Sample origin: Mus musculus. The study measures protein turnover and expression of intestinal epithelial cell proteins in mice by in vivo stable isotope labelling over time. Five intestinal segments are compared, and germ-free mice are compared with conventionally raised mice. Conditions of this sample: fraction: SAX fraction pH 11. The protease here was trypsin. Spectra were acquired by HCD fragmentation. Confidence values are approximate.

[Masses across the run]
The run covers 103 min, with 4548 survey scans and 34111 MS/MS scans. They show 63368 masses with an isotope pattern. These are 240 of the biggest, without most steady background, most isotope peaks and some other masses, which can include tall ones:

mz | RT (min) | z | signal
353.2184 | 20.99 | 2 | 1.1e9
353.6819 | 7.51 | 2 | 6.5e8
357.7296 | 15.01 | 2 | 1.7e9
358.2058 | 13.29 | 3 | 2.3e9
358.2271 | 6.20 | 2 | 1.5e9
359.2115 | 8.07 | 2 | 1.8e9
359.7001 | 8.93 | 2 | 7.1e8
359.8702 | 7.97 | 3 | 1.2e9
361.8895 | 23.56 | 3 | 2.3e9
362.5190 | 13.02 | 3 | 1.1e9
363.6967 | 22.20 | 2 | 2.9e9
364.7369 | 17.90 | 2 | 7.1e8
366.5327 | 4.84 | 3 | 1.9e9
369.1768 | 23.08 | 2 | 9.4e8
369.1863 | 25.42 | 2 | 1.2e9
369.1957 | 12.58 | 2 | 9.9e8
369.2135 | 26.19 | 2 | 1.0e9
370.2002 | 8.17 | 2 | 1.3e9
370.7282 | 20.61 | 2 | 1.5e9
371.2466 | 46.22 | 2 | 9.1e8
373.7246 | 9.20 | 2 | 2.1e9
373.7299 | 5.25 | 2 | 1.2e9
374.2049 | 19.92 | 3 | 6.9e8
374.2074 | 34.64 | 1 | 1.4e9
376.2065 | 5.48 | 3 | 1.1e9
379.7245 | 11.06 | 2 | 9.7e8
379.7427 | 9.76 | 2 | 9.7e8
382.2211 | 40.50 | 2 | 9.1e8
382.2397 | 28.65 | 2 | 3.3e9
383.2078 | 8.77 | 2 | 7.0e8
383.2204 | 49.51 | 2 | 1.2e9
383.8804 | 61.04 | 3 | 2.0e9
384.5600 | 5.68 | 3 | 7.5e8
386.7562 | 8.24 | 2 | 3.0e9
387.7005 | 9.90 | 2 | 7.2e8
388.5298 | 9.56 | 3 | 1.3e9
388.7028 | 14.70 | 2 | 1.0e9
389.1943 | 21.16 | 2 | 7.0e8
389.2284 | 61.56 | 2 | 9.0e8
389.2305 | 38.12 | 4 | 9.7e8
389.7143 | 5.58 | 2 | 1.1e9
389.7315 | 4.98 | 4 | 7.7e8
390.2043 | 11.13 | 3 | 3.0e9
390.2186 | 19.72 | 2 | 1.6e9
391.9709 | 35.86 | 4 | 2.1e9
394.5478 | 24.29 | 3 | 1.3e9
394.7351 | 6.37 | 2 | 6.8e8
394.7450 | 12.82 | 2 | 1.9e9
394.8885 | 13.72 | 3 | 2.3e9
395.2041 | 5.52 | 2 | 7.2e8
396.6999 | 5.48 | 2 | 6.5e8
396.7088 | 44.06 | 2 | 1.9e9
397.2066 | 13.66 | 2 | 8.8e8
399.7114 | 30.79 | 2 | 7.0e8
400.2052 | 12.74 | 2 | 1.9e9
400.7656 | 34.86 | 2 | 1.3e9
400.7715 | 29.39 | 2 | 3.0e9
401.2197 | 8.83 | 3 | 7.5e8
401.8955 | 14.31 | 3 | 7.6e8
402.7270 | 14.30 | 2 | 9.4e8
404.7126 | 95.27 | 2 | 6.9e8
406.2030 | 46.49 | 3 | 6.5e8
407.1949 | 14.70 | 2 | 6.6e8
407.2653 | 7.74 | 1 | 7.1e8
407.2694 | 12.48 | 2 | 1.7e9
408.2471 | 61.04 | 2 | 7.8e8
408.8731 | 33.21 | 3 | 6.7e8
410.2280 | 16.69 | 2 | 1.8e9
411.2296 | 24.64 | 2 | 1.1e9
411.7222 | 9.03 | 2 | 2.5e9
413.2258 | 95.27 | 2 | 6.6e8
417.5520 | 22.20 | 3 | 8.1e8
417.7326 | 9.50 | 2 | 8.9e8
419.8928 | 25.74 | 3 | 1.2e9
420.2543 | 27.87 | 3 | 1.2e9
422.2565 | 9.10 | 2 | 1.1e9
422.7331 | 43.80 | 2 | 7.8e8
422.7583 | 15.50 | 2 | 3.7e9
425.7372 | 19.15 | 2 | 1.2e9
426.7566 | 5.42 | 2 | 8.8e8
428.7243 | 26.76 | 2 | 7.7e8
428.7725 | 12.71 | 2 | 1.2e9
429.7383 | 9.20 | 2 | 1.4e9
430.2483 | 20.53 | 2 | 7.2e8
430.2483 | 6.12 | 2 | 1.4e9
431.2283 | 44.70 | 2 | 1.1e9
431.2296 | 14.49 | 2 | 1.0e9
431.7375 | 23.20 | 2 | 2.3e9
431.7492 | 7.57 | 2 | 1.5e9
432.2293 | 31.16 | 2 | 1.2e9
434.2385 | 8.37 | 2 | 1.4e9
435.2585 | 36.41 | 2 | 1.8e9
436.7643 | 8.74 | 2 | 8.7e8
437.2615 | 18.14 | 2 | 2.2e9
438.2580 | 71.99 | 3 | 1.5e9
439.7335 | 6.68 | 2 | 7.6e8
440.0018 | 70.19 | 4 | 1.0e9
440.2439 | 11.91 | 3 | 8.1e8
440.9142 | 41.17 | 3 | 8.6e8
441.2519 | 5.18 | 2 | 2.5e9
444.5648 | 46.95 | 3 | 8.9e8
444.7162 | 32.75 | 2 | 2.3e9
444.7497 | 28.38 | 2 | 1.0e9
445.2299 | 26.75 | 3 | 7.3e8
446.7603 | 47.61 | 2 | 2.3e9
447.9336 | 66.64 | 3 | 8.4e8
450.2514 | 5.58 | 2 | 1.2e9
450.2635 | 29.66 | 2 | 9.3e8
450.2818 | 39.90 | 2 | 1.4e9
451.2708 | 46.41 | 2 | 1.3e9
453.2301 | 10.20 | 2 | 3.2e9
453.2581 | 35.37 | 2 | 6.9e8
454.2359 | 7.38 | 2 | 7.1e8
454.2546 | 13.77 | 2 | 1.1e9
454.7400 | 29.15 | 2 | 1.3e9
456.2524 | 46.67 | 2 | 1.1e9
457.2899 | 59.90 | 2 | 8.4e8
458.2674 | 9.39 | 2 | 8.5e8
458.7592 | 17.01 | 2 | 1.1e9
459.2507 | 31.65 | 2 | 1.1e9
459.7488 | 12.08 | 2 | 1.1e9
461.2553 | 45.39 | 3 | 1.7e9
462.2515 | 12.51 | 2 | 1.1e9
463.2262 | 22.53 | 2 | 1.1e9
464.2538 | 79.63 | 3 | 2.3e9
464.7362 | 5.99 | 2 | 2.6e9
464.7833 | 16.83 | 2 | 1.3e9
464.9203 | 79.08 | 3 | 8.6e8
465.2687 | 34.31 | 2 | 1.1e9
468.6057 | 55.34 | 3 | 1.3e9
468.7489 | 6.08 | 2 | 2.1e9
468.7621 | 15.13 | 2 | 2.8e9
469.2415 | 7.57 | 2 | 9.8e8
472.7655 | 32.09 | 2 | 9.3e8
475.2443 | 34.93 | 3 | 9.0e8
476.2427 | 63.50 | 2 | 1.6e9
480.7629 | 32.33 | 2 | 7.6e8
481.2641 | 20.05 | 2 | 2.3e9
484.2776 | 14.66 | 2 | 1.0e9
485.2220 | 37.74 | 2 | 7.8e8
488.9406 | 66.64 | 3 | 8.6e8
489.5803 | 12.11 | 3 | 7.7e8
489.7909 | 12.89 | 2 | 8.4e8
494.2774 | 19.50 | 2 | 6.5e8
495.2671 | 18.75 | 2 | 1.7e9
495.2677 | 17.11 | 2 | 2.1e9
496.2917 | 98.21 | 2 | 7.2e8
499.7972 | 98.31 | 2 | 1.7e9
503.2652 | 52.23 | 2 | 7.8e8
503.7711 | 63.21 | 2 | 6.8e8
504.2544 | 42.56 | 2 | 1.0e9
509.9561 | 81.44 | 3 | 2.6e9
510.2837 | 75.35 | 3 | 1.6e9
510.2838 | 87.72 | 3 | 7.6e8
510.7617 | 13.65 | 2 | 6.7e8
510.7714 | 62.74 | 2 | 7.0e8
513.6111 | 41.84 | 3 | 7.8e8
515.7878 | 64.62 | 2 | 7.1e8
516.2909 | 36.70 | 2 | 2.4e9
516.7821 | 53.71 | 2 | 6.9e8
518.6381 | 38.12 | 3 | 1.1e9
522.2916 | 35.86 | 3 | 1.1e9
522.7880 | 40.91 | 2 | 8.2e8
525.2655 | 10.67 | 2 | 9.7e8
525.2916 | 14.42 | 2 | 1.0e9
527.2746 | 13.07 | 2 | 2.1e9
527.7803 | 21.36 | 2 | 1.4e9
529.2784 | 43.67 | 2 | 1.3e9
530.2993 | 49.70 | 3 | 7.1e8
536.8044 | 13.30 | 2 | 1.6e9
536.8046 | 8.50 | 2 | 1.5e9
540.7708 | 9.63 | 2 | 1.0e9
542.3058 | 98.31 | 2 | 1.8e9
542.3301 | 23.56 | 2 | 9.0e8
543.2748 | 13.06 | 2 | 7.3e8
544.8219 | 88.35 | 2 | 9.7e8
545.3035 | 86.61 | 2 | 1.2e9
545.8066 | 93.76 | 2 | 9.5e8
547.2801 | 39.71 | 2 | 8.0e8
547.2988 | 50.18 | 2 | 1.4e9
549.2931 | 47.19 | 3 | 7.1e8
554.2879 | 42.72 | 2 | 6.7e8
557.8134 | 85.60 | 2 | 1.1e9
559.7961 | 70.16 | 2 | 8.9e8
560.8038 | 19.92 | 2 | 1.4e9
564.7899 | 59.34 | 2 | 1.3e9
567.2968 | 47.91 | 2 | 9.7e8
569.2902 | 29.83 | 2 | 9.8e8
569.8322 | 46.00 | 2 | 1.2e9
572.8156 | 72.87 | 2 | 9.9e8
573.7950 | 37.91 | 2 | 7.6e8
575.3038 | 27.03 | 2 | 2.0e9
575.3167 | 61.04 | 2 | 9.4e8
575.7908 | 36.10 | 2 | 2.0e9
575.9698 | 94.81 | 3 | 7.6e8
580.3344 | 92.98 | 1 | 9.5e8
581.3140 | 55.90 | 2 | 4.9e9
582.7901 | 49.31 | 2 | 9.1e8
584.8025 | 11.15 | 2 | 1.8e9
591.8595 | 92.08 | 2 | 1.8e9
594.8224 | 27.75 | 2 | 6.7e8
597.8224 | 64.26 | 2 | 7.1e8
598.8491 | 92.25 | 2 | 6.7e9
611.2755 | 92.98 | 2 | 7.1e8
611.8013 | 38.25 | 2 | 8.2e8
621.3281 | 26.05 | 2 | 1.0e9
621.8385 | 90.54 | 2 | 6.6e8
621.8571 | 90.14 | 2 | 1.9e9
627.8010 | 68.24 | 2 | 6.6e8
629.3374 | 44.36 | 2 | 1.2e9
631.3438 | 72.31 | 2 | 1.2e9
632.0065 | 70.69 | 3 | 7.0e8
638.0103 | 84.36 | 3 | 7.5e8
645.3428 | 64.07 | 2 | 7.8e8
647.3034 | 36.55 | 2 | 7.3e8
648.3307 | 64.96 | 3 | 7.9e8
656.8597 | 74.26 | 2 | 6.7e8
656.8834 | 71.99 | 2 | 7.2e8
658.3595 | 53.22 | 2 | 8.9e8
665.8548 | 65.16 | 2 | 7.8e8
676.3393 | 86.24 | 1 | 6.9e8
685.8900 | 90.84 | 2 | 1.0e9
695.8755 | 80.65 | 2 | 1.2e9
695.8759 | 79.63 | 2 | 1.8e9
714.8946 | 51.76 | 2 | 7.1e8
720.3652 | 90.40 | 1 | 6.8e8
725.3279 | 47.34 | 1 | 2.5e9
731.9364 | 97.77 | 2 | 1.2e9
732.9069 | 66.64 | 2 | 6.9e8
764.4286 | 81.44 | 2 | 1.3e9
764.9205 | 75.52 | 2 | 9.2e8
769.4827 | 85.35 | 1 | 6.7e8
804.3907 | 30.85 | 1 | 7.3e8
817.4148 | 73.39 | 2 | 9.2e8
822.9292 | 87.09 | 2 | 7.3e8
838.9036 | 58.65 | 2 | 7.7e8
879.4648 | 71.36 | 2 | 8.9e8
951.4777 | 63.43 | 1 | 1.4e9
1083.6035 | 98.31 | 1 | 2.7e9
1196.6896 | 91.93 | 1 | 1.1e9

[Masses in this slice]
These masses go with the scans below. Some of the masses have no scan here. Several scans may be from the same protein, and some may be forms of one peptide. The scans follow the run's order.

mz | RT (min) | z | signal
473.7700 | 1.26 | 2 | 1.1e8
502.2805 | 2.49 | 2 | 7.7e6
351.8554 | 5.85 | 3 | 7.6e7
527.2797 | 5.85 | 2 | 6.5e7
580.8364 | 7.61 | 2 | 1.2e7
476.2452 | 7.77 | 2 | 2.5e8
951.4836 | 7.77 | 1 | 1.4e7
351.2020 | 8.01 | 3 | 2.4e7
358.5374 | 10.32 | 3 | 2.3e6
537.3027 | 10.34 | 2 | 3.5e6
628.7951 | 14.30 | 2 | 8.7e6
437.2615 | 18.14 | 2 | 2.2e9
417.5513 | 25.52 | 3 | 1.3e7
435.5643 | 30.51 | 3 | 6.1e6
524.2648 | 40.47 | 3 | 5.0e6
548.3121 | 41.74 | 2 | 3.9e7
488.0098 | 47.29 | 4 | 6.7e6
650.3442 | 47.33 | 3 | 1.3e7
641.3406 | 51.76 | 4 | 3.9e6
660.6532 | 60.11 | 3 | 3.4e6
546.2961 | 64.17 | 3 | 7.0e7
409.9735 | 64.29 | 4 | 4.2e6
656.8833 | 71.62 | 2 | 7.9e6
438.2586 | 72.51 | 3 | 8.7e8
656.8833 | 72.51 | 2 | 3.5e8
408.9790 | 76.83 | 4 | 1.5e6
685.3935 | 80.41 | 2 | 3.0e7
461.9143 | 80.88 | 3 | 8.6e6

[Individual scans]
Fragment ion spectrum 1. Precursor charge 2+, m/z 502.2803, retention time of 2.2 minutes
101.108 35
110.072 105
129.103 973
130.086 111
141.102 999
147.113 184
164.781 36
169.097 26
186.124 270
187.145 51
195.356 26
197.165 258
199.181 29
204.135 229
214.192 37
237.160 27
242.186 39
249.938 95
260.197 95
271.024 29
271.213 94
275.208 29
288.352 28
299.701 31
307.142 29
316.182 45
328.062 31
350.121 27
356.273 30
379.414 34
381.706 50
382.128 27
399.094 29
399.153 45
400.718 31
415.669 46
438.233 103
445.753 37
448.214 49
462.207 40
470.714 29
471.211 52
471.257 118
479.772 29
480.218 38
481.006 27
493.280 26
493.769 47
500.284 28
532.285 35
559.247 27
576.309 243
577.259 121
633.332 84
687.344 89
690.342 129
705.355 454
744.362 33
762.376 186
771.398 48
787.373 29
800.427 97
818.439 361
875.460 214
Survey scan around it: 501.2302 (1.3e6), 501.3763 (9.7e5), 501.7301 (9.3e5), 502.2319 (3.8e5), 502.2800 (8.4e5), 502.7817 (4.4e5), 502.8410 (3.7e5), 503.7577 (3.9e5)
Proposed peptide: KIETRD[Carbamidomethyl]GK
How sure: 0.40
Alternatives: [Carbamidomethyl]-KIETRDGK (0.20); K[Carbamidomethyl]IETRDGK (0.05); KIE[Carbamidomethyl]TRDGK (0.05); anything else (0.30)
Assigned peaks, assuming the first: 129.103 = y1-H2O, 186.124 = y2-H2O, 204.135 = y2, 875.460 = y7, 762.376 = y6, 147.113 = y1, 130.086 = y1-NH3, 438.233 = y7(2+), 800.427 = b6, 633.332 = y5, 493.769 = prec-NH3(2+), 242.186 = b2, 214.192 = a2, 532.285 = y4, 101.108 = a1, 744.362 = y6-H2O, 400.718 = b6(2+), 500.284 = internal IETR, 559.247 = internal ETRD[Carbamidomethyl], 493.280 = prec-H2O(2+)

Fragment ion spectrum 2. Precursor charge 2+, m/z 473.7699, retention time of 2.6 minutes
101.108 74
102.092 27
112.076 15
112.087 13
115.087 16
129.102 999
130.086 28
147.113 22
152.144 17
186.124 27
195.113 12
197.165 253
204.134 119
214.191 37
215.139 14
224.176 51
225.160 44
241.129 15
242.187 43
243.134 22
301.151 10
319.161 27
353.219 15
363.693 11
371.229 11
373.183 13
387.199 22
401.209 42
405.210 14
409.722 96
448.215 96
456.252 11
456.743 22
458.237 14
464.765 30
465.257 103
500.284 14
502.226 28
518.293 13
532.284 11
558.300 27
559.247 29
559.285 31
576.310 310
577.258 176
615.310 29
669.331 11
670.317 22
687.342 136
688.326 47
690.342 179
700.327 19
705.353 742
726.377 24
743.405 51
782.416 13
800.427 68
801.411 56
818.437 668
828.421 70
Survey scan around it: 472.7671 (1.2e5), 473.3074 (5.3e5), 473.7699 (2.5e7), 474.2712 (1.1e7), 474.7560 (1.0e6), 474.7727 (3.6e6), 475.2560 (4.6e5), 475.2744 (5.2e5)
Proposed peptide: KIETRDGK
How sure: 0.99
Assigned peaks: 129.102 = y1-H2O, 705.353 = y6, 818.437 = y7, 576.310 = y5, 687.342 = y6-H2O, 204.134 = y2, 465.257 = prec-NH3(2+), 409.722 = y7(2+), 101.108 = a1, 800.427 = b7, 801.411 = y7-NH3, 743.405 = b6, 224.176 = b2-H2O, 688.326 = y6-NH3, 225.160 = b2-NH3, 242.187 = b2, 401.209 = y7-NH3(2+), 214.191 = a2, 559.285 = y5-NH3, 464.765 = prec-H2O(2+), 502.226 = internal ETRD, 130.086 = y1-NH3, 558.300 = y5-H2O, 186.124 = y2-H2O, 319.161 = y3, 726.377 = b6-NH3, 147.113 = y1, 387.199 = internal ETR, 243.134 = internal IE, 353.219 = b3-H2O, 500.284 = internal IETR, 458.237 = y4-NH3, 215.139 = internal IE-CO, 373.183 = internal TRD, 112.087 = immonium R-NH3, 782.416 = b7-H2O, 371.229 = b3, 363.693 = b6-NH3(2+), 301.151 = y3-H2O

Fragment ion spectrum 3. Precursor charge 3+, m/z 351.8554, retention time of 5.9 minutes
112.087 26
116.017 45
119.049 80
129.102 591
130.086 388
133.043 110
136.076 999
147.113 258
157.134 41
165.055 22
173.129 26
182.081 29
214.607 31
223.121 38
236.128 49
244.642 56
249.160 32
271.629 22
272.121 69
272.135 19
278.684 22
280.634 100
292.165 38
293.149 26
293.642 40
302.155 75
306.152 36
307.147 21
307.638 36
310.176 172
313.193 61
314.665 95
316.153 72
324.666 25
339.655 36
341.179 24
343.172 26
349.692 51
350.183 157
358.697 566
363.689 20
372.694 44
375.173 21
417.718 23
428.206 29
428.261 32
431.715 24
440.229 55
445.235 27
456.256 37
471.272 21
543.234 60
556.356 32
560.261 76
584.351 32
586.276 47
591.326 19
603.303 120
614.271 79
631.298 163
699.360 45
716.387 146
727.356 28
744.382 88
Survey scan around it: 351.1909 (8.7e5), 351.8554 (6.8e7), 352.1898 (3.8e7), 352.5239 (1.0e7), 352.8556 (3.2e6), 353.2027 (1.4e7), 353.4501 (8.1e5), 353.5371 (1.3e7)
Proposed peptide: C[Carbamidomethyl]KRDAIYK
How sure: 0.99
Assigned peaks: 136.076 = immonium Y, 129.102 = y1-H2O, 130.086 = y1-NH3, 147.113 = y1, 310.176 = y2, 631.298 = b5, 716.387 = a6, 603.303 = a5, 133.043 = a1, 280.634 = b4(2+), 744.382 = b6, 614.271 = b5-NH3, 560.261 = b4, 316.153 = b5(2+), 272.121 = b4-NH3(2+), 543.234 = b4-NH3, 372.694 = b6(2+), 223.121 = b3(2+), 292.165 = y2-H2O, 456.256 = internal RDAI, 307.638 = b5-NH3(2+), 214.607 = b3-NH3(2+), 428.206 = b3-NH3, 727.356 = b6-NH3, 445.235 = b3, 112.087 = immonium R-NH3, 343.172 = internal RDA, 293.149 = y2-NH3, 271.629 = b4-H2O(2+), 307.147 = b5-H2O(2+), 363.689 = b6-H2O(2+), 272.135 = internal RD

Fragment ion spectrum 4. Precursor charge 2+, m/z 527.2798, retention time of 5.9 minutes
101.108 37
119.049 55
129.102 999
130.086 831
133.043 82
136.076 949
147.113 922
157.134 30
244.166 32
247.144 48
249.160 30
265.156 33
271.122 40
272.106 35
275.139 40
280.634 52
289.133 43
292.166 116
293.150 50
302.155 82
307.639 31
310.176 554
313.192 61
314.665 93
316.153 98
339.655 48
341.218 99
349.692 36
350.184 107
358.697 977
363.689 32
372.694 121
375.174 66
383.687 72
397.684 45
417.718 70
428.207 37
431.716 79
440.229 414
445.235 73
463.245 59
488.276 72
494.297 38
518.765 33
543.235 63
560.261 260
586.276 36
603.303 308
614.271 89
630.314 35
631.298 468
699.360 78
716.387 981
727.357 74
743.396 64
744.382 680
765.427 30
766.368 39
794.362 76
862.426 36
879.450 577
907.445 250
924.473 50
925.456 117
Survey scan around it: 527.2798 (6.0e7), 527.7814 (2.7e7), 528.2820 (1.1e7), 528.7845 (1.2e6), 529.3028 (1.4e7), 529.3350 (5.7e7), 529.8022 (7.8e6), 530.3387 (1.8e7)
The same neutral mass as scan 3, at another charge and at about the same time. The peaks in common include scan 3's b4, b4(2+), b5, b5(2+), b6, b6(2+), y1 and y2.
Proposed peptide: C[Carbamidomethyl]KRDAIYK
How sure: 0.99
Assigned peaks: 129.102 = y1-H2O, 716.387 = a6, 136.076 = immonium Y, 147.113 = y1, 130.086 = y1-NH3, 744.382 = b6, 879.450 = a7, 310.176 = y2, 631.298 = b5, 603.303 = a5, 560.261 = b4, 907.445 = b7, 372.694 = b6(2+), 292.166 = y2-H2O, 316.153 = b5(2+), 614.271 = b5-NH3, 133.043 = a1, 727.357 = b6-NH3, 445.235 = b3, 543.235 = b4-NH3, 280.634 = b4(2+), 293.150 = y2-NH3, 289.133 = b2, 271.122 = b2-H2O, 494.297 = y4, 428.207 = b3-NH3, 101.108 = immonium K, 272.106 = b2-NH3, 518.765 = prec-NH3(2+), 363.689 = b6-H2O(2+), 307.639 = b5-NH3(2+), 765.427 = y6

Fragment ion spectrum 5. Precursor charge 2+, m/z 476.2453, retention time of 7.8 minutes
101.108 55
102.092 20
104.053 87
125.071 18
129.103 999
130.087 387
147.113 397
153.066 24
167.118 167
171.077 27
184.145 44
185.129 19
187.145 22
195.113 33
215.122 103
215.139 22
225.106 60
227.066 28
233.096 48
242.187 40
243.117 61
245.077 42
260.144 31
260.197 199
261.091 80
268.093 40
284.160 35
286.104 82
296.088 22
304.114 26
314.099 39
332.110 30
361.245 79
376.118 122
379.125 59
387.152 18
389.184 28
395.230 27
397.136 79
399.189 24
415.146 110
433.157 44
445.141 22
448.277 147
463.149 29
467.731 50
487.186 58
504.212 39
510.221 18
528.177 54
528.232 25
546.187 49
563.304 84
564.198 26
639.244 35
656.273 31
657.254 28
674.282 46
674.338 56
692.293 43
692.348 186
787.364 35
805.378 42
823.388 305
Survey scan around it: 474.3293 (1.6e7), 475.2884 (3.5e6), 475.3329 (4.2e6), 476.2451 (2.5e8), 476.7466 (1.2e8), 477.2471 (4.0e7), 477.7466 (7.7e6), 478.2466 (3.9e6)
Proposed peptide: KMEDSTLK
How sure: 0.99
Assigned peaks: 129.103 = y1-H2O, 147.113 = y1, 130.087 = y1-NH3, 823.388 = y7, 260.197 = y2, 692.348 = y6, 448.277 = y4, 376.118 = internal MED, 104.053 = immonium M, 563.304 = y5, 286.104 = internal DST-H2O, 261.091 = internal ME, 361.245 = y3, 243.117 = b2-NH3, 487.186 = b4-NH3, 674.338 = y6-H2O, 101.108 = a1, 467.731 = prec-NH3(2+), 233.096 = internal ME-CO, 674.282 = b6-H2O, 433.157 = internal EDST, 692.293 = b6, 245.077 = internal ED, 805.378 = b7, 242.187 = y2-H2O, 314.099 = internal EDS-H2O, 504.212 = b4, 787.364 = b7-H2O, 260.144 = b2, 332.110 = internal EDS, 463.149 = internal MEDS, 227.066 = internal ED-H2O, 389.184 = b3, 304.114 = internal DST, 187.145 = internal TL-CO, 215.139 = internal TL

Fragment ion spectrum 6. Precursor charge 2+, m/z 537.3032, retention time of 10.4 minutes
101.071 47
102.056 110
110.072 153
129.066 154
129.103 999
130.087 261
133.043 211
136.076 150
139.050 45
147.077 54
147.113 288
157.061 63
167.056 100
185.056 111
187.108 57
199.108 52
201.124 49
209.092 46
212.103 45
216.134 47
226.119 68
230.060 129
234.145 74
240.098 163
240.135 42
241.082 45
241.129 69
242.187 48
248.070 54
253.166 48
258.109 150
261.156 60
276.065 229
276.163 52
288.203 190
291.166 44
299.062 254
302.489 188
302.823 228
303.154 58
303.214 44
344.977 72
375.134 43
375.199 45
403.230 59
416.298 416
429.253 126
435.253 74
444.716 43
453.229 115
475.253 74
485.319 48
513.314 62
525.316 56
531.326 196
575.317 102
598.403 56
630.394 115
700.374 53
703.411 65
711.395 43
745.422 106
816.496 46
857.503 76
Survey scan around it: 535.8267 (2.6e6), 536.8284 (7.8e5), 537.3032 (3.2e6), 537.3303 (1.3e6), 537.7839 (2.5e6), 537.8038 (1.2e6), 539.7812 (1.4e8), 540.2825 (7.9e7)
Proposed peptide: EQIKSLNNK
How sure: 0.99
Assigned peaks: 129.103 = y1-H2O, 147.113 = y1, 130.087 = y1-NH3, 240.098 = b2-H2O, 258.109 = b2, 102.056 = a1, 575.317 = y5, 703.411 = y6, 261.156 = y2, 101.071 = immonium Q, 816.496 = y7, 375.199 = y3, 241.082 = b2-NH3
Probably co-isolated: TRVKLPSGSK (2+, m/z 536.83): 234.145 = y2, 291.166 = y3, 475.253 = y5, 485.319 = b4, 598.403 = b5

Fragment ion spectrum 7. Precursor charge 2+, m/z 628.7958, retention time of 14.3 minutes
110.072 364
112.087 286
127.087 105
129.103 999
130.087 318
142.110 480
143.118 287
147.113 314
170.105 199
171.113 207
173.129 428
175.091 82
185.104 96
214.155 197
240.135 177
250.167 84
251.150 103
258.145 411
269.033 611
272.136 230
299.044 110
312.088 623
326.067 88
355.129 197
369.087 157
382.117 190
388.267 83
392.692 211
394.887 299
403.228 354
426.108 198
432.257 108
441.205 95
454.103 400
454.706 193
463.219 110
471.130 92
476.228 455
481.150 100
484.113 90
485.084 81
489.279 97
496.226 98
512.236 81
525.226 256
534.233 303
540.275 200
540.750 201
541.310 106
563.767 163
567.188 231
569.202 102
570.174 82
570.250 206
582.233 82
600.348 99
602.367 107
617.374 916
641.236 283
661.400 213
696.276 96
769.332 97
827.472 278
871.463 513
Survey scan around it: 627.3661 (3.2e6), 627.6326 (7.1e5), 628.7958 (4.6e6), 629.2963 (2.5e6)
Proposed peptide: unknown

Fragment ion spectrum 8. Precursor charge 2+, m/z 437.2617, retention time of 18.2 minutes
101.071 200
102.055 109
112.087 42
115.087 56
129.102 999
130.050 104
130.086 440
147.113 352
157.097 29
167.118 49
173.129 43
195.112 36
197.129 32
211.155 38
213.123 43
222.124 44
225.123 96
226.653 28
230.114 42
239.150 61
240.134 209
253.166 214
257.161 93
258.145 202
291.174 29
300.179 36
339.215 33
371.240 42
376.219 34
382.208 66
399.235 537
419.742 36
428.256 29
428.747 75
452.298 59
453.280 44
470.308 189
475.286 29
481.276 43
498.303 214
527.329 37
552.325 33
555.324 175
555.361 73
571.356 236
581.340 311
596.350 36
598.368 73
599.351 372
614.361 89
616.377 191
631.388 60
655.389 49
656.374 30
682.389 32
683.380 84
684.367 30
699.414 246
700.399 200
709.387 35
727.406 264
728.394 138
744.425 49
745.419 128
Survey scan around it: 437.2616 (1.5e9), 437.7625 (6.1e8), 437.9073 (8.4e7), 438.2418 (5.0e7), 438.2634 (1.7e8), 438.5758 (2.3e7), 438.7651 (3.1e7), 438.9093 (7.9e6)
Proposed peptide: [Acetyl]-SIRVTQK
How sure: 0.99
Assigned peaks: 129.102 = y1-H2O, 399.235 = b3, 130.086 = y1-NH3, 599.351 = b5, 147.113 = y1, 581.340 = b5-H2O, 727.406 = b6, 699.414 = a6, 571.356 = a5, 498.303 = b4, 258.145 = y2-NH3, 101.071 = immonium Q, 470.308 = a4, 102.055 = a1, 130.050 = b1, 225.123 = b2-H2O, 257.161 = y2-H2O, 614.361 = y5-NH3, 428.747 = prec-NH3(2+), 382.208 = b3-NH3, 631.388 = y5, 481.276 = b4-NH3, 112.087 = immonium R-NH3, 371.240 = a3, 230.114 = internal TQ, 300.179 = b5(2+), 376.219 = y3, 428.256 = prec-H2O(2+), 475.286 = y4, 291.174 = b5-H2O(2+)

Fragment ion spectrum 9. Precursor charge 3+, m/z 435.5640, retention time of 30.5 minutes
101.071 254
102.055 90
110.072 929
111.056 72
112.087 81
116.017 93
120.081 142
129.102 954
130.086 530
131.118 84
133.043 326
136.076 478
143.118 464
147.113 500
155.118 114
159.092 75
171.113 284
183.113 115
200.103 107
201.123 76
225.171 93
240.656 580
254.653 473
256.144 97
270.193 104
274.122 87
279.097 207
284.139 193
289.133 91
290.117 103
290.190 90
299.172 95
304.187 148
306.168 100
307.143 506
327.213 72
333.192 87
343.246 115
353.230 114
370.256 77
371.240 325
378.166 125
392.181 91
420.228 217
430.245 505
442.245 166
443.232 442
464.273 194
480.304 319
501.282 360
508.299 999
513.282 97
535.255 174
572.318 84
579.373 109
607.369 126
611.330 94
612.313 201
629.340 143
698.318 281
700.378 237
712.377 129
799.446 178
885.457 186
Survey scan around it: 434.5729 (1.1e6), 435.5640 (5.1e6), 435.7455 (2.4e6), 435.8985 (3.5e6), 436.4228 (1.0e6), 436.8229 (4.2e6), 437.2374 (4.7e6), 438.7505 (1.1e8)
Proposed peptide: RLTHVYDLC[Carbamidomethyl]K
How sure: 0.99
Assigned peaks: 508.299 = b4, 129.102 = y1-H2O, 110.072 = immonium H, 130.086 = y1-NH3, 307.143 = y2, 147.113 = y1, 136.076 = immonium Y, 254.653 = b4(2+), 443.232 = b7(2+), 133.043 = immonium C(cam), 371.240 = b3, 480.304 = a4, 698.318 = y5, 420.228 = y3, 279.097 = internal YD, 885.457 = b7, 535.255 = y4, 304.187 = b5(2+), 607.369 = b5, 378.166 = internal VYD, 343.246 = a3, 353.230 = b3-H2O, 579.373 = a5, 270.193 = b2, 290.117 = y2-NH3, 392.181 = internal YDL, 289.133 = y2-H2O, 274.122 = internal LC[Carbamidomethyl], 112.087 = immonium R-NH3

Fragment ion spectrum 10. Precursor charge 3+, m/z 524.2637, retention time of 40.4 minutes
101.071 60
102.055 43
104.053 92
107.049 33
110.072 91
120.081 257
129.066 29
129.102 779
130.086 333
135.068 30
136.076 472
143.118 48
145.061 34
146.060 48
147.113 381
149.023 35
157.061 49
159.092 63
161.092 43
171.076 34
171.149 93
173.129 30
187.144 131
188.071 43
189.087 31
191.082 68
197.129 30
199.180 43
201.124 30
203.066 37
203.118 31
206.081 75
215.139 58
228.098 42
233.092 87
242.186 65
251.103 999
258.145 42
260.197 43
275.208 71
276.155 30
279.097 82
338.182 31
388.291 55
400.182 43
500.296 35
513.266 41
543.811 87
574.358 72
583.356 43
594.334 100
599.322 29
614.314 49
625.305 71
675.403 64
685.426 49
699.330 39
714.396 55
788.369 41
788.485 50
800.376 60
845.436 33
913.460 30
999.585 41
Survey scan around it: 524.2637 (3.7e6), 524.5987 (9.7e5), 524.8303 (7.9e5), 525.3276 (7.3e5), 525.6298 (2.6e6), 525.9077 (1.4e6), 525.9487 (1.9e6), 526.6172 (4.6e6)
Proposed peptide: no reliable match

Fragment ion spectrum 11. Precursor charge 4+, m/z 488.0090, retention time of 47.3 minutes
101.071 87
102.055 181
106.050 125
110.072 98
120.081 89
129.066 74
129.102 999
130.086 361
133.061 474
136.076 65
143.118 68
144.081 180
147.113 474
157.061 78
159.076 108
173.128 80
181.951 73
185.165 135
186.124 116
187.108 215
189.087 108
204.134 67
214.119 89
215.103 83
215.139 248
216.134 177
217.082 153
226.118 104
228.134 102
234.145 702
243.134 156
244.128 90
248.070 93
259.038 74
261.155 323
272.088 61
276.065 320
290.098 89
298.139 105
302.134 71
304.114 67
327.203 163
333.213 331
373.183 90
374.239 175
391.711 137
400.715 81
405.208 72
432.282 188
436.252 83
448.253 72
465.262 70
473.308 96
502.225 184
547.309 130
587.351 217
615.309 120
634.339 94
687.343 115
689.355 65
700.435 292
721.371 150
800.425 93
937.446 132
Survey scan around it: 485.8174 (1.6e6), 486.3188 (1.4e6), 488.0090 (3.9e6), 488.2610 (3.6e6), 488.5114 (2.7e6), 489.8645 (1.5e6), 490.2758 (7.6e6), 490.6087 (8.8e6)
Proposed peptide: IETRDGKLVSESSDVVSK
How sure: 0.99
Assigned peaks: 129.102 = y1-H2O, 234.145 = y2, 147.113 = y1, 130.086 = y1-NH3, 333.213 = y3, 215.139 = a2, 432.282 = y4, 502.225 = internal ETRD, 102.055 = immonium E, 216.134 = y2-H2O, 243.134 = b2, 721.371 = y7, 391.711 = b7-H2O(2+), 937.446 = y9, 547.309 = y5, 615.309 = b5, 634.339 = y6, 800.425 = b7, 373.183 = internal TRD, 290.098 = internal SSD, 400.715 = b7(2+), 448.253 = b8-H2O(2+), 302.134 = internal SDV, 304.114 = internal SES, 272.088 = internal SSD-H2O
Probably co-isolated: DC[Carbamidomethyl]LNVLNK (2+, m/z 488.25): 261.155 = y2, 276.065 = b2, 374.239 = y3, 473.308 = y4, 587.351 = y5, 700.435 = y6

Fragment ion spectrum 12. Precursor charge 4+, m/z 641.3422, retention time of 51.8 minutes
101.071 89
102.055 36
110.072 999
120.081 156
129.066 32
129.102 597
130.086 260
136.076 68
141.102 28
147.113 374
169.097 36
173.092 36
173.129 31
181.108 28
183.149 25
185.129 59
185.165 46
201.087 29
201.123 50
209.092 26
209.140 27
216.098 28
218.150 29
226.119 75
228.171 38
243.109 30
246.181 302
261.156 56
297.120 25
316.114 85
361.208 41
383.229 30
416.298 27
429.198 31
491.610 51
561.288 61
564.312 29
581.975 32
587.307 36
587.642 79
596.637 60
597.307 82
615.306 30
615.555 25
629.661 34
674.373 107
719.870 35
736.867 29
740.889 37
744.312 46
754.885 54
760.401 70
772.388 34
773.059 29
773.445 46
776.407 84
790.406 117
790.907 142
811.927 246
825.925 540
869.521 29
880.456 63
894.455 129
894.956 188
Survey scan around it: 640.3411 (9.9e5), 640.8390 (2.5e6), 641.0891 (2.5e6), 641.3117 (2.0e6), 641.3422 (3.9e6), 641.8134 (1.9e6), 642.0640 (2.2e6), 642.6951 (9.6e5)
Proposed peptide: INNQLRRNEQNGAAAHVIAEDVK picked at isotope +2
How sure: 0.90
Assigned peaks: 110.072 = immonium H, 129.102 = y1-H2O, 825.925 = b15(2+), 147.113 = y1, 246.181 = y2, 130.086 = y1-NH3, 894.956 = b16(2+) isotope, 790.907 = b14(2+) isotope, 894.455 = b16(2+), 790.406 = b14(2+), 674.373 = y6, 101.071 = immonium Q, 316.114 = internal AED, 561.288 = y5, 596.637 = b16(3+), 185.129 = internal IA, 754.885 = b13(2+), 773.445 = y7, 361.208 = y3, 228.171 = y2-H2O, 102.055 = immonium E, 173.092 = internal AE-CO, 629.661 = b17(3+), 772.388 = b21(3+), 129.066 = internal GA, 429.198 = internal IAED, 243.109 = internal NQ, 201.087 = internal AE, 181.108 = y3(2+)

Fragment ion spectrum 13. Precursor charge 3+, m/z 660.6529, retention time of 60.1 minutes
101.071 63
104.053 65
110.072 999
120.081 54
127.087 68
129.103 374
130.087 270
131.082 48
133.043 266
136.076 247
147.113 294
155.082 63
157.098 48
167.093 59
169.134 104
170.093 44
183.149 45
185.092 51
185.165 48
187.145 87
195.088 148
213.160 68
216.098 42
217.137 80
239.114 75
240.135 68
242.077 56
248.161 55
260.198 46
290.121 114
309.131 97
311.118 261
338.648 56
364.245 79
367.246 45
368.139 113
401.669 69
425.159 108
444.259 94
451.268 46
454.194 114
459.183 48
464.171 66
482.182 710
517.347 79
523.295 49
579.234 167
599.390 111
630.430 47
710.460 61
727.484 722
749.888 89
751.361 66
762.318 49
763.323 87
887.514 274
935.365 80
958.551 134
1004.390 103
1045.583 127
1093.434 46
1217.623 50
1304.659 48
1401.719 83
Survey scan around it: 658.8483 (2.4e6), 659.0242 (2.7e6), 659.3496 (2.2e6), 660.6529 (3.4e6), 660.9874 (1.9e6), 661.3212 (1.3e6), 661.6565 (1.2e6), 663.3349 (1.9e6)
Proposed peptide: [Acetyl]-MHGGGPPSGDSAC[Carbamidomethyl]PLRTIK
How sure: 0.99
Assigned peaks: 110.072 = immonium H, 727.484 = y6, 482.182 = b5, 129.103 = y1-H2O, 147.113 = y1, 887.514 = y7, 130.087 = y1-NH3, 133.043 = immonium C(cam), 311.118 = b2, 579.234 = b6, 195.088 = internal HG, 958.551 = y8, 1045.583 = y9, 290.121 = b6(2+), 454.194 = internal PPSGD, 368.139 = b3, 425.159 = b4, 1004.390 = b11-H2O, 309.131 = internal HGGG, 444.259 = y7(2+), 749.888 = y14(2+), 763.323 = b8, 1401.719 = y13, 935.365 = b10, 517.347 = y4, 364.245 = y6(2+), 401.669 = b9-H2O(2+), 127.087 = internal GP-CO, 464.171 = b5-H2O, 104.053 = immonium M, 155.082 = internal GP, 710.460 = y6-NH3, 167.093 = internal HG-CO, 338.648 = b7(2+), 185.092 = internal PS, 1217.623 = y11, 523.295 = y9(2+), 1304.659 = y12, 459.183 = b10-H2O(2+), 157.098 = internal PS-CO, 630.430 = y5, 260.198 = y2, 1093.434 = b12, 367.246 = internal PLR

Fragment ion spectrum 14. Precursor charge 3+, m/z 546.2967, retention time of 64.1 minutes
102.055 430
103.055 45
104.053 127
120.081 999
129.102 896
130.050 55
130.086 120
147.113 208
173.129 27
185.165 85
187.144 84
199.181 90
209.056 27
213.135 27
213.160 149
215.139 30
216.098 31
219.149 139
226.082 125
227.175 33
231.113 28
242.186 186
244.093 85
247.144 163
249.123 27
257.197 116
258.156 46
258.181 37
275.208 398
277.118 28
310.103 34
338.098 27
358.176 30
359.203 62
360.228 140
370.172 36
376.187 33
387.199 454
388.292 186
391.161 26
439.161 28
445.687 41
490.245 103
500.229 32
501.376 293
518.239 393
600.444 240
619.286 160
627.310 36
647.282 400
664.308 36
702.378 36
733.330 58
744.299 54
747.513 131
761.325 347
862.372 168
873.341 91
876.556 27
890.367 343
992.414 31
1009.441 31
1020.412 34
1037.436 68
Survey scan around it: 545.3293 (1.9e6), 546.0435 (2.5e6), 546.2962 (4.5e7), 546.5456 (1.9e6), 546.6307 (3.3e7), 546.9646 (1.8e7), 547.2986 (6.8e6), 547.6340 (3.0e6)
Proposed peptide: RTEMENEFVLIKK
How sure: 0.99
Assigned peaks: 120.081 = immonium F, 129.102 = y1-H2O, 387.199 = b3, 102.055 = immonium E, 647.282 = b5, 275.208 = y2, 518.239 = b4, 761.325 = b6, 890.367 = b7, 501.376 = y4, 600.444 = y5, 147.113 = y1, 388.292 = y3, 242.186 = internal IK, 862.372 = a7, 247.144 = internal FV, 619.286 = a5, 213.160 = internal VL, 360.228 = internal FVL, 219.149 = internal FV-CO, 747.513 = y6, 104.053 = immonium M, 226.082 = internal EN-H2O, 130.086 = y1-NH3, 257.197 = y2-H2O, 490.245 = a4, 873.341 = b7-NH3, 199.181 = internal LI-CO, 185.165 = internal VL-CO, 244.093 = internal EN, 1037.436 = b8, 359.203 = a3, 733.330 = a6, 744.299 = b6-NH3, 258.156 = b2, 445.687 = b7(2+), 258.181 = y2-NH3, 370.172 = b3-NH3, 1020.412 = b8-NH3, 376.187 = internal EFV, 227.175 = internal LI, 500.229 = b4-H2O, 216.098 = internal EN-CO, 1009.441 = a8, 358.176 = internal EFV-H2O, 277.118 = internal EF, 249.123 = internal EF-CO, 876.556 = y7, 391.161 = internal NEF

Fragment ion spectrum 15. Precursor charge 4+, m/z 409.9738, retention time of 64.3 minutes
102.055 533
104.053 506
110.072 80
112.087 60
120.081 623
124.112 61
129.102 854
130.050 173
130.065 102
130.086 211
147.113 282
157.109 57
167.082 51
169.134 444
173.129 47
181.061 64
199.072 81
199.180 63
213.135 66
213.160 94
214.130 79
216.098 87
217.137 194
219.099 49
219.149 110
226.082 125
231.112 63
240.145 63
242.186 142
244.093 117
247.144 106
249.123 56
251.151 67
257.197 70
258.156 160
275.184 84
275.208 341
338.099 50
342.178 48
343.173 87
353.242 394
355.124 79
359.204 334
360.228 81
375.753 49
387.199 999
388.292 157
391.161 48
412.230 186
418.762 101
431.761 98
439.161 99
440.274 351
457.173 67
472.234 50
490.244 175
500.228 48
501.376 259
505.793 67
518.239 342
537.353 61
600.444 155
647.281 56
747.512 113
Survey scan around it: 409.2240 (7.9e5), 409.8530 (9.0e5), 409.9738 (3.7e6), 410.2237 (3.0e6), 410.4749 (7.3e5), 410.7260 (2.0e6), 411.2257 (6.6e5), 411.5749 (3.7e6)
The same neutral mass as scan 14, in a different charge state and at about the same time. Shared peaks include that scan's b4, b5, y1, y2, y3, y4, y5 and y6.
Proposed peptide: RTEMENEFVLIKK
How sure: 0.99
Assigned peaks: 387.199 = b3, 129.102 = y1-H2O, 120.081 = immonium F, 102.055 = immonium E, 104.053 = immonium M, 518.239 = b4, 275.208 = y2, 359.204 = a3, 147.113 = y1, 501.376 = y4, 130.086 = y1-NH3, 490.244 = a4, 258.156 = b2, 388.292 = y3, 600.444 = y5, 242.186 = internal IK, 226.082 = internal EN-H2O, 244.093 = internal EN, 747.512 = y6, 219.149 = internal FV-CO, 247.144 = internal FV, 213.160 = internal VL, 216.098 = internal EN-CO, 360.228 = internal FVL, 257.197 = y2-H2O, 240.145 = b2-H2O, 112.087 = immonium R-NH3, 647.281 = b5, 391.161 = internal NEF, 500.228 = b4-H2O

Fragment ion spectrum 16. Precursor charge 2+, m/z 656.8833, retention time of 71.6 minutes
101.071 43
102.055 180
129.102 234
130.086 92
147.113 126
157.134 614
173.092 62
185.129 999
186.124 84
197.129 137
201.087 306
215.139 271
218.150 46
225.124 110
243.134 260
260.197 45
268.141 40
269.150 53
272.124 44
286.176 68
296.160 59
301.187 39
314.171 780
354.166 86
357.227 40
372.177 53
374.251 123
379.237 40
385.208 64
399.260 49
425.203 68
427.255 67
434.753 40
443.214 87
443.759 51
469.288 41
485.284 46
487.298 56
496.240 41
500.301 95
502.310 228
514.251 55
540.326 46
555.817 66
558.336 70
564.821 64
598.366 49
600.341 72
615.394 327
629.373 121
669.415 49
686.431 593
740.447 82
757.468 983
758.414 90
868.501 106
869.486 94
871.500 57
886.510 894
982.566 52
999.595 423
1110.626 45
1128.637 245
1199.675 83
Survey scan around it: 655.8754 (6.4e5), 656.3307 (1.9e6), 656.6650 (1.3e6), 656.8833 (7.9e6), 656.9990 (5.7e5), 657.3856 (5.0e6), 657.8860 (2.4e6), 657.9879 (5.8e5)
Proposed peptide: LAELEAALQRAK
How sure: 0.99
Assigned peaks: 185.129 = b2, 757.468 = y7, 886.510 = y8, 314.171 = b3, 157.134 = a2, 686.431 = y6, 999.595 = y9, 615.394 = y5, 201.087 = internal AE, 215.139 = internal EL-CO, 243.134 = internal EL, 1128.637 = y10, 129.102 = y1-H2O, 502.310 = y4, 102.055 = immonium E, 147.113 = y1, 374.251 = y3, 225.124 = internal EL-H2O, 868.501 = y8-H2O, 500.301 = y9(2+), 869.486 = y8-NH3, 130.086 = y1-NH3, 443.214 = internal AELE, 354.166 = internal ELE-H2O, 1199.675 = y11, 740.447 = y7-NH3, 600.341 = y11(2+), 286.176 = a3, 427.255 = b4, 555.817 = y10-H2O(2+), 564.821 = y10(2+), 385.208 = internal LEAA, 173.092 = internal AE-CO, 296.160 = b3-H2O, 372.177 = internal ELE, 982.566 = y9-NH3, 443.759 = y8(2+), 399.260 = a4, 598.366 = y5-NH3, 218.150 = y2, 485.284 = y4-NH3, 1110.626 = y10-H2O, 272.124 = internal EAA, 101.071 = immonium Q, 469.288 = internal ALQR, 434.753 = y8-H2O(2+), 357.227 = y3-NH3, 379.237 = y7(2+)

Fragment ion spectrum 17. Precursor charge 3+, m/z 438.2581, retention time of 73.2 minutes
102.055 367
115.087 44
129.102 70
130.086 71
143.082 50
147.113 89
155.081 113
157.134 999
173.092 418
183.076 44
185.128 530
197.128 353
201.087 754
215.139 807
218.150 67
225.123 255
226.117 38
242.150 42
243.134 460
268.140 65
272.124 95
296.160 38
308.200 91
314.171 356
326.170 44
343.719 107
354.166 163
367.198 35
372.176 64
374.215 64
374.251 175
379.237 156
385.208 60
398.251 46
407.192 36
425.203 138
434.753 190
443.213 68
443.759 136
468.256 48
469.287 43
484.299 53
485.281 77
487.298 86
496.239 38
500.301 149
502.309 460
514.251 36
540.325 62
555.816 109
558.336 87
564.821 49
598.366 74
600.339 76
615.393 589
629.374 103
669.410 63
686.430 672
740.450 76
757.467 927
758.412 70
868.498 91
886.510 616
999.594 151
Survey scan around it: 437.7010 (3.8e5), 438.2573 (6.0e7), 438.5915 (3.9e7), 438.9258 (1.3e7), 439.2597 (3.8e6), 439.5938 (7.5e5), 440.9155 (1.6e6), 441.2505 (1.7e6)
Same neutral mass as scan 16, at another charge, but 2 min later. Shared peaks include scan 16's y7, y7(2+), y8, y8(2+), y9, y9(2+), y10(2+) and y11(2+).
Proposed peptide: LAELEAALQRAK
How sure: 0.99
Assigned peaks: 157.134 = a2, 757.467 = y7, 215.139 = internal EL-CO, 201.087 = internal AE, 686.430 = y6, 886.510 = y8, 615.393 = y5, 185.128 = b2, 243.134 = internal EL, 502.309 = y4, 173.092 = internal AE-CO, 102.055 = immonium E, 314.171 = b3, 225.123 = internal EL-H2O, 434.753 = y8-H2O(2+), 374.251 = y3, 354.166 = internal ELE-H2O, 379.237 = y7(2+), 999.594 = y9, 500.301 = y9(2+), 443.759 = y8(2+), 555.816 = y10-H2O(2+), 343.719 = y6(2+), 272.124 = internal EAA, 308.200 = y5(2+), 868.498 = y8-H2O, 147.113 = y1, 485.281 = y4-NH3, 600.339 = y11(2+), 598.366 = y5-NH3, 130.086 = y1-NH3, 129.102 = y1-H2O, 443.213 = internal AELE, 218.150 = y2, 372.176 = internal ELE, 669.410 = y6-NH3, 385.208 = internal LEAA, 484.299 = y4-H2O, 143.082 = internal AA, 564.821 = y10(2+), 398.251 = internal LQR, 115.087 = internal AA-CO, 183.076 = internal AE-H2O, 469.287 = internal ALQR, 242.150 = internal LQ, 296.160 = b3-H2O

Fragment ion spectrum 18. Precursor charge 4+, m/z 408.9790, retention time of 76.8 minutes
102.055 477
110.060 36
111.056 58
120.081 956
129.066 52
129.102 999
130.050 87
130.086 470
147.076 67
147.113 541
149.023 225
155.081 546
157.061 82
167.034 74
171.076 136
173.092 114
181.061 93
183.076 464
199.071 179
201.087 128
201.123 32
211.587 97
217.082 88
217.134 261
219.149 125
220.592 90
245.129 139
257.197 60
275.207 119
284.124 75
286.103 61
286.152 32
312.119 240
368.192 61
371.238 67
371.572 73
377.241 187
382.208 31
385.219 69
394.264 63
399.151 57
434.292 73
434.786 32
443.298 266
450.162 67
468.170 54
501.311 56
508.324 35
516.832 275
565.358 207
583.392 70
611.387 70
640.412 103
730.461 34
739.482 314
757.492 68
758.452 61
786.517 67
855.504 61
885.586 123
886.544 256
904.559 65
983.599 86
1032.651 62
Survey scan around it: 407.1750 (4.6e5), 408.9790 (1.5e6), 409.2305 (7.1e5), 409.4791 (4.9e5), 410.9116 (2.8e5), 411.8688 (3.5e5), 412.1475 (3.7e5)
Proposed peptide: EAESSPFVERLLKK
How sure: 0.99
Assigned peaks: 129.102 = y1-H2O, 120.081 = immonium F, 147.113 = y1, 102.055 = a1, 130.086 = y1-NH3, 183.076 = b2-H2O, 516.832 = y8(2+), 443.298 = y7(2+), 217.134 = internal PF-CO, 312.119 = b3-H2O, 565.358 = y9(2+), 377.241 = y9(3+), 199.071 = internal ES-H2O, 245.129 = internal PF, 201.087 = b2, 885.586 = y7, 275.207 = y2, 173.092 = a2, 217.082 = internal ES, 434.292 = y7-H2O(2+), 385.219 = internal VER, 786.517 = y6, 1032.651 = y8, 257.197 = y2-H2O, 399.151 = b4-H2O, 434.786 = y7-NH3(2+), 286.152 = internal ER

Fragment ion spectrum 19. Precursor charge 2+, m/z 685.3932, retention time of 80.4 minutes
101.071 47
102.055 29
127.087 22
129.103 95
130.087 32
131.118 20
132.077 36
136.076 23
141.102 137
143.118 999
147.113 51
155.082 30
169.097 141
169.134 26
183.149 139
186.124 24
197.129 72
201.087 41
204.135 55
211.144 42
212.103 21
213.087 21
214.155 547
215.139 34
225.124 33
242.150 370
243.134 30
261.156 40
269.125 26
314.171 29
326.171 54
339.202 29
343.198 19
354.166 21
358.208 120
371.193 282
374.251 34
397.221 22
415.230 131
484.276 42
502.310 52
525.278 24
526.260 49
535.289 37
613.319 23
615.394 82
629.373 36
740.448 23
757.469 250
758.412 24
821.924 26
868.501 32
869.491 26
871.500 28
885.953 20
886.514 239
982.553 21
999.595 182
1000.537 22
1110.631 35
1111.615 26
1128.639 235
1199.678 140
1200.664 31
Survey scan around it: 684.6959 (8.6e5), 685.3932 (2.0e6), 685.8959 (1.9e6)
Relative to scan 17, this peptide measures about 57.02 Da heavier. Recurring here: that scan's y1, y3, y4, y5, y7, y8 and y9. Moved by the same mass: scan 17's b2 to 242.150, b3 to 371.193.
Proposed peptide: [Carbamidomethyl]-LAELEAALQRAK
How sure: 0.75
Alternatives: anything else (0.25)
Assigned peaks: 143.118 = a1, 214.155 = a2, 242.150 = b2, 371.193 = b3, 757.469 = y7, 886.514 = y8, 1128.639 = y10, 999.595 = y9, 1199.678 = y11, 129.103 = y1-H2O, 615.394 = y5, 502.310 = y4, 147.113 = y1, 101.071 = immonium Q, 484.276 = b4, 201.087 = internal AE, 1110.631 = y10-H2O, 374.251 = y3, 215.139 = internal EL-CO, 225.124 = internal EL-H2O, 868.501 = y8-H2O, 130.087 = y1-NH3, 243.134 = internal EL, 102.055 = immonium E, 314.171 = internal AEL, 1111.615 = y10-NH3, 869.491 = y8-NH3, 613.319 = b5, 740.448 = y7-NH3, 343.198 = a3

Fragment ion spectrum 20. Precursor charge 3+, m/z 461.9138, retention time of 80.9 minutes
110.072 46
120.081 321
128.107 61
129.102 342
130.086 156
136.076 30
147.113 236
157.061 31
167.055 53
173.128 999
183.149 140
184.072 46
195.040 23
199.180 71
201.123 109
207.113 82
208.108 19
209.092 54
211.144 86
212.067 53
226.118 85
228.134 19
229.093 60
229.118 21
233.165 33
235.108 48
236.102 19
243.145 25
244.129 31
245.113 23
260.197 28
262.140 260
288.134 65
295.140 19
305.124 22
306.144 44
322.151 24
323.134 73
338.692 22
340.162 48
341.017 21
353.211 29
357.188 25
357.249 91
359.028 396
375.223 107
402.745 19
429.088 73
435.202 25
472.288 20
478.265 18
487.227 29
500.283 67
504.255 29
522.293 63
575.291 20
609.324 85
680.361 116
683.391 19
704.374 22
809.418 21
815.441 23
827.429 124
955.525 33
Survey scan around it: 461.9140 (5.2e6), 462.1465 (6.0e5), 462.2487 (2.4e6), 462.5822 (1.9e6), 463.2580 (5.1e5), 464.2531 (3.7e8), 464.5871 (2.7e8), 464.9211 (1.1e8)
Proposed peptide: SLNNKFASFIDK
How sure: 0.99
Assigned peaks: 173.128 = a2, 129.102 = y1-H2O, 120.081 = immonium F, 262.140 = y2, 147.113 = y1, 130.086 = y1-NH3, 827.429 = y7, 680.361 = y6, 201.123 = b2, 375.223 = y3, 609.324 = y5, 207.113 = internal SF-CO, 288.134 = internal FAS-H2O, 522.293 = y4, 229.093 = internal NN, 235.108 = internal SF, 306.144 = internal FAS, 955.525 = y8, 244.129 = y2-H2O, 504.255 = internal NNKF, 243.145 = internal NK, 357.188 = internal NNK, 245.113 = y2-NH3, 704.374 = b6, 229.118 = internal ID, 809.418 = y7-H2O, 228.134 = internal LN, 478.265 = y8(2+)

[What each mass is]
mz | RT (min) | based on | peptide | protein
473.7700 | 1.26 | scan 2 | KIETRDGK | Krt8 (or a close relative)
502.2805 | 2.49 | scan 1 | KIETRD[Carbamidomethyl]GK (only a guess) | Krt8 (or a close relative), if the peptide is right
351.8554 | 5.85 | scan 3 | C[Carbamidomethyl]KRDAIYK | Sult1d1
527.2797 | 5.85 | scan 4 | C[Carbamidomethyl]KRDAIYK | Sult1d1
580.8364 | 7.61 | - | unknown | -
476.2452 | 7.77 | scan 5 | KMEDSTLK | Sult1d1
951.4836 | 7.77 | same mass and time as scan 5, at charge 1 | KMEDSTLK | Sult1d1
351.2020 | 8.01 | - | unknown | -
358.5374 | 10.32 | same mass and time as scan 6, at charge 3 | EQIKSLNNK | Krt8 (or a close relative)
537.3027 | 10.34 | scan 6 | EQIKSLNNK | Krt8 (or a close relative)
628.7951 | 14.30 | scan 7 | unknown | -
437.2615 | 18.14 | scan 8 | [Acetyl]-SIRVTQK | Krt8 (or a close relative)
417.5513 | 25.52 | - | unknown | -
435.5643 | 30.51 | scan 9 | RLTHVYDLC[Carbamidomethyl]K | Polr2a
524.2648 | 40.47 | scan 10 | unknown | -
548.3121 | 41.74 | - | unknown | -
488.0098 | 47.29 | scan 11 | IETRDGKLVSESSDVVSK | Krt8 (or a close relative)
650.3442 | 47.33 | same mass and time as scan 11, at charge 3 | IETRDGKLVSESSDVVSK | Krt8 (or a close relative)
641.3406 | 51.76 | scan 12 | INNQLRRNEQNGAAAHVIAEDVK picked at isotope +2 | Polr2a
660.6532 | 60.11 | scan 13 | [Acetyl]-MHGGGPPSGDSAC[Carbamidomethyl]PLRTIK | Polr2a
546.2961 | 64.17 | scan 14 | RTEMENEFVLIKK | Krt8 (or a close relative)
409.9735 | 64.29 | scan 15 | RTEMENEFVLIKK | Krt8 (or a close relative)
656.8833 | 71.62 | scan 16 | LAELEAALQRAK | Krt8 (or a close relative)
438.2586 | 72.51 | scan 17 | LAELEAALQRAK | Krt8 (or a close relative)
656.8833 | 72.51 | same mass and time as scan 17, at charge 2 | LAELEAALQRAK | Krt8 (or a close relative)
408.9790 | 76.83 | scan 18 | EAESSPFVERLLKK | Hsp90b1
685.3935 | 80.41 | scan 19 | [Carbamidomethyl]-LAELEAALQRAK (uncertain) | Krt8 (or a close relative), if the peptide is right
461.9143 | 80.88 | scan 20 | SLNNKFASFIDK | Krt8 (or a close relative)

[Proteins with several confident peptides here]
- Scans 2, 6, 8, 11, 14, 15, 16, 17 and 20: 7 peptides of Keratin, type II cytoskeletal 8 (Krt8, P11679). These scans cover residues 2-8, 99-114, 192-204, 359-370 and 472-490 of its 490 residues. Scans 1 and 19 may belong here too.
- Scans 3, 4 and 5: 2 peptides of Sulfotransferase 1 family member D1 (Sult1d1, Q3UZZ6). These scans cover residues 70-77 and 283-290 of its 295 residues.
- Scans 9, 12 and 13: 3 peptides of DNA-directed RNA polymerase II subunit RPB1 (Polr2a, P08775). These scans cover residues 1-19, 140-149 and 286-308 of its 1970 residues.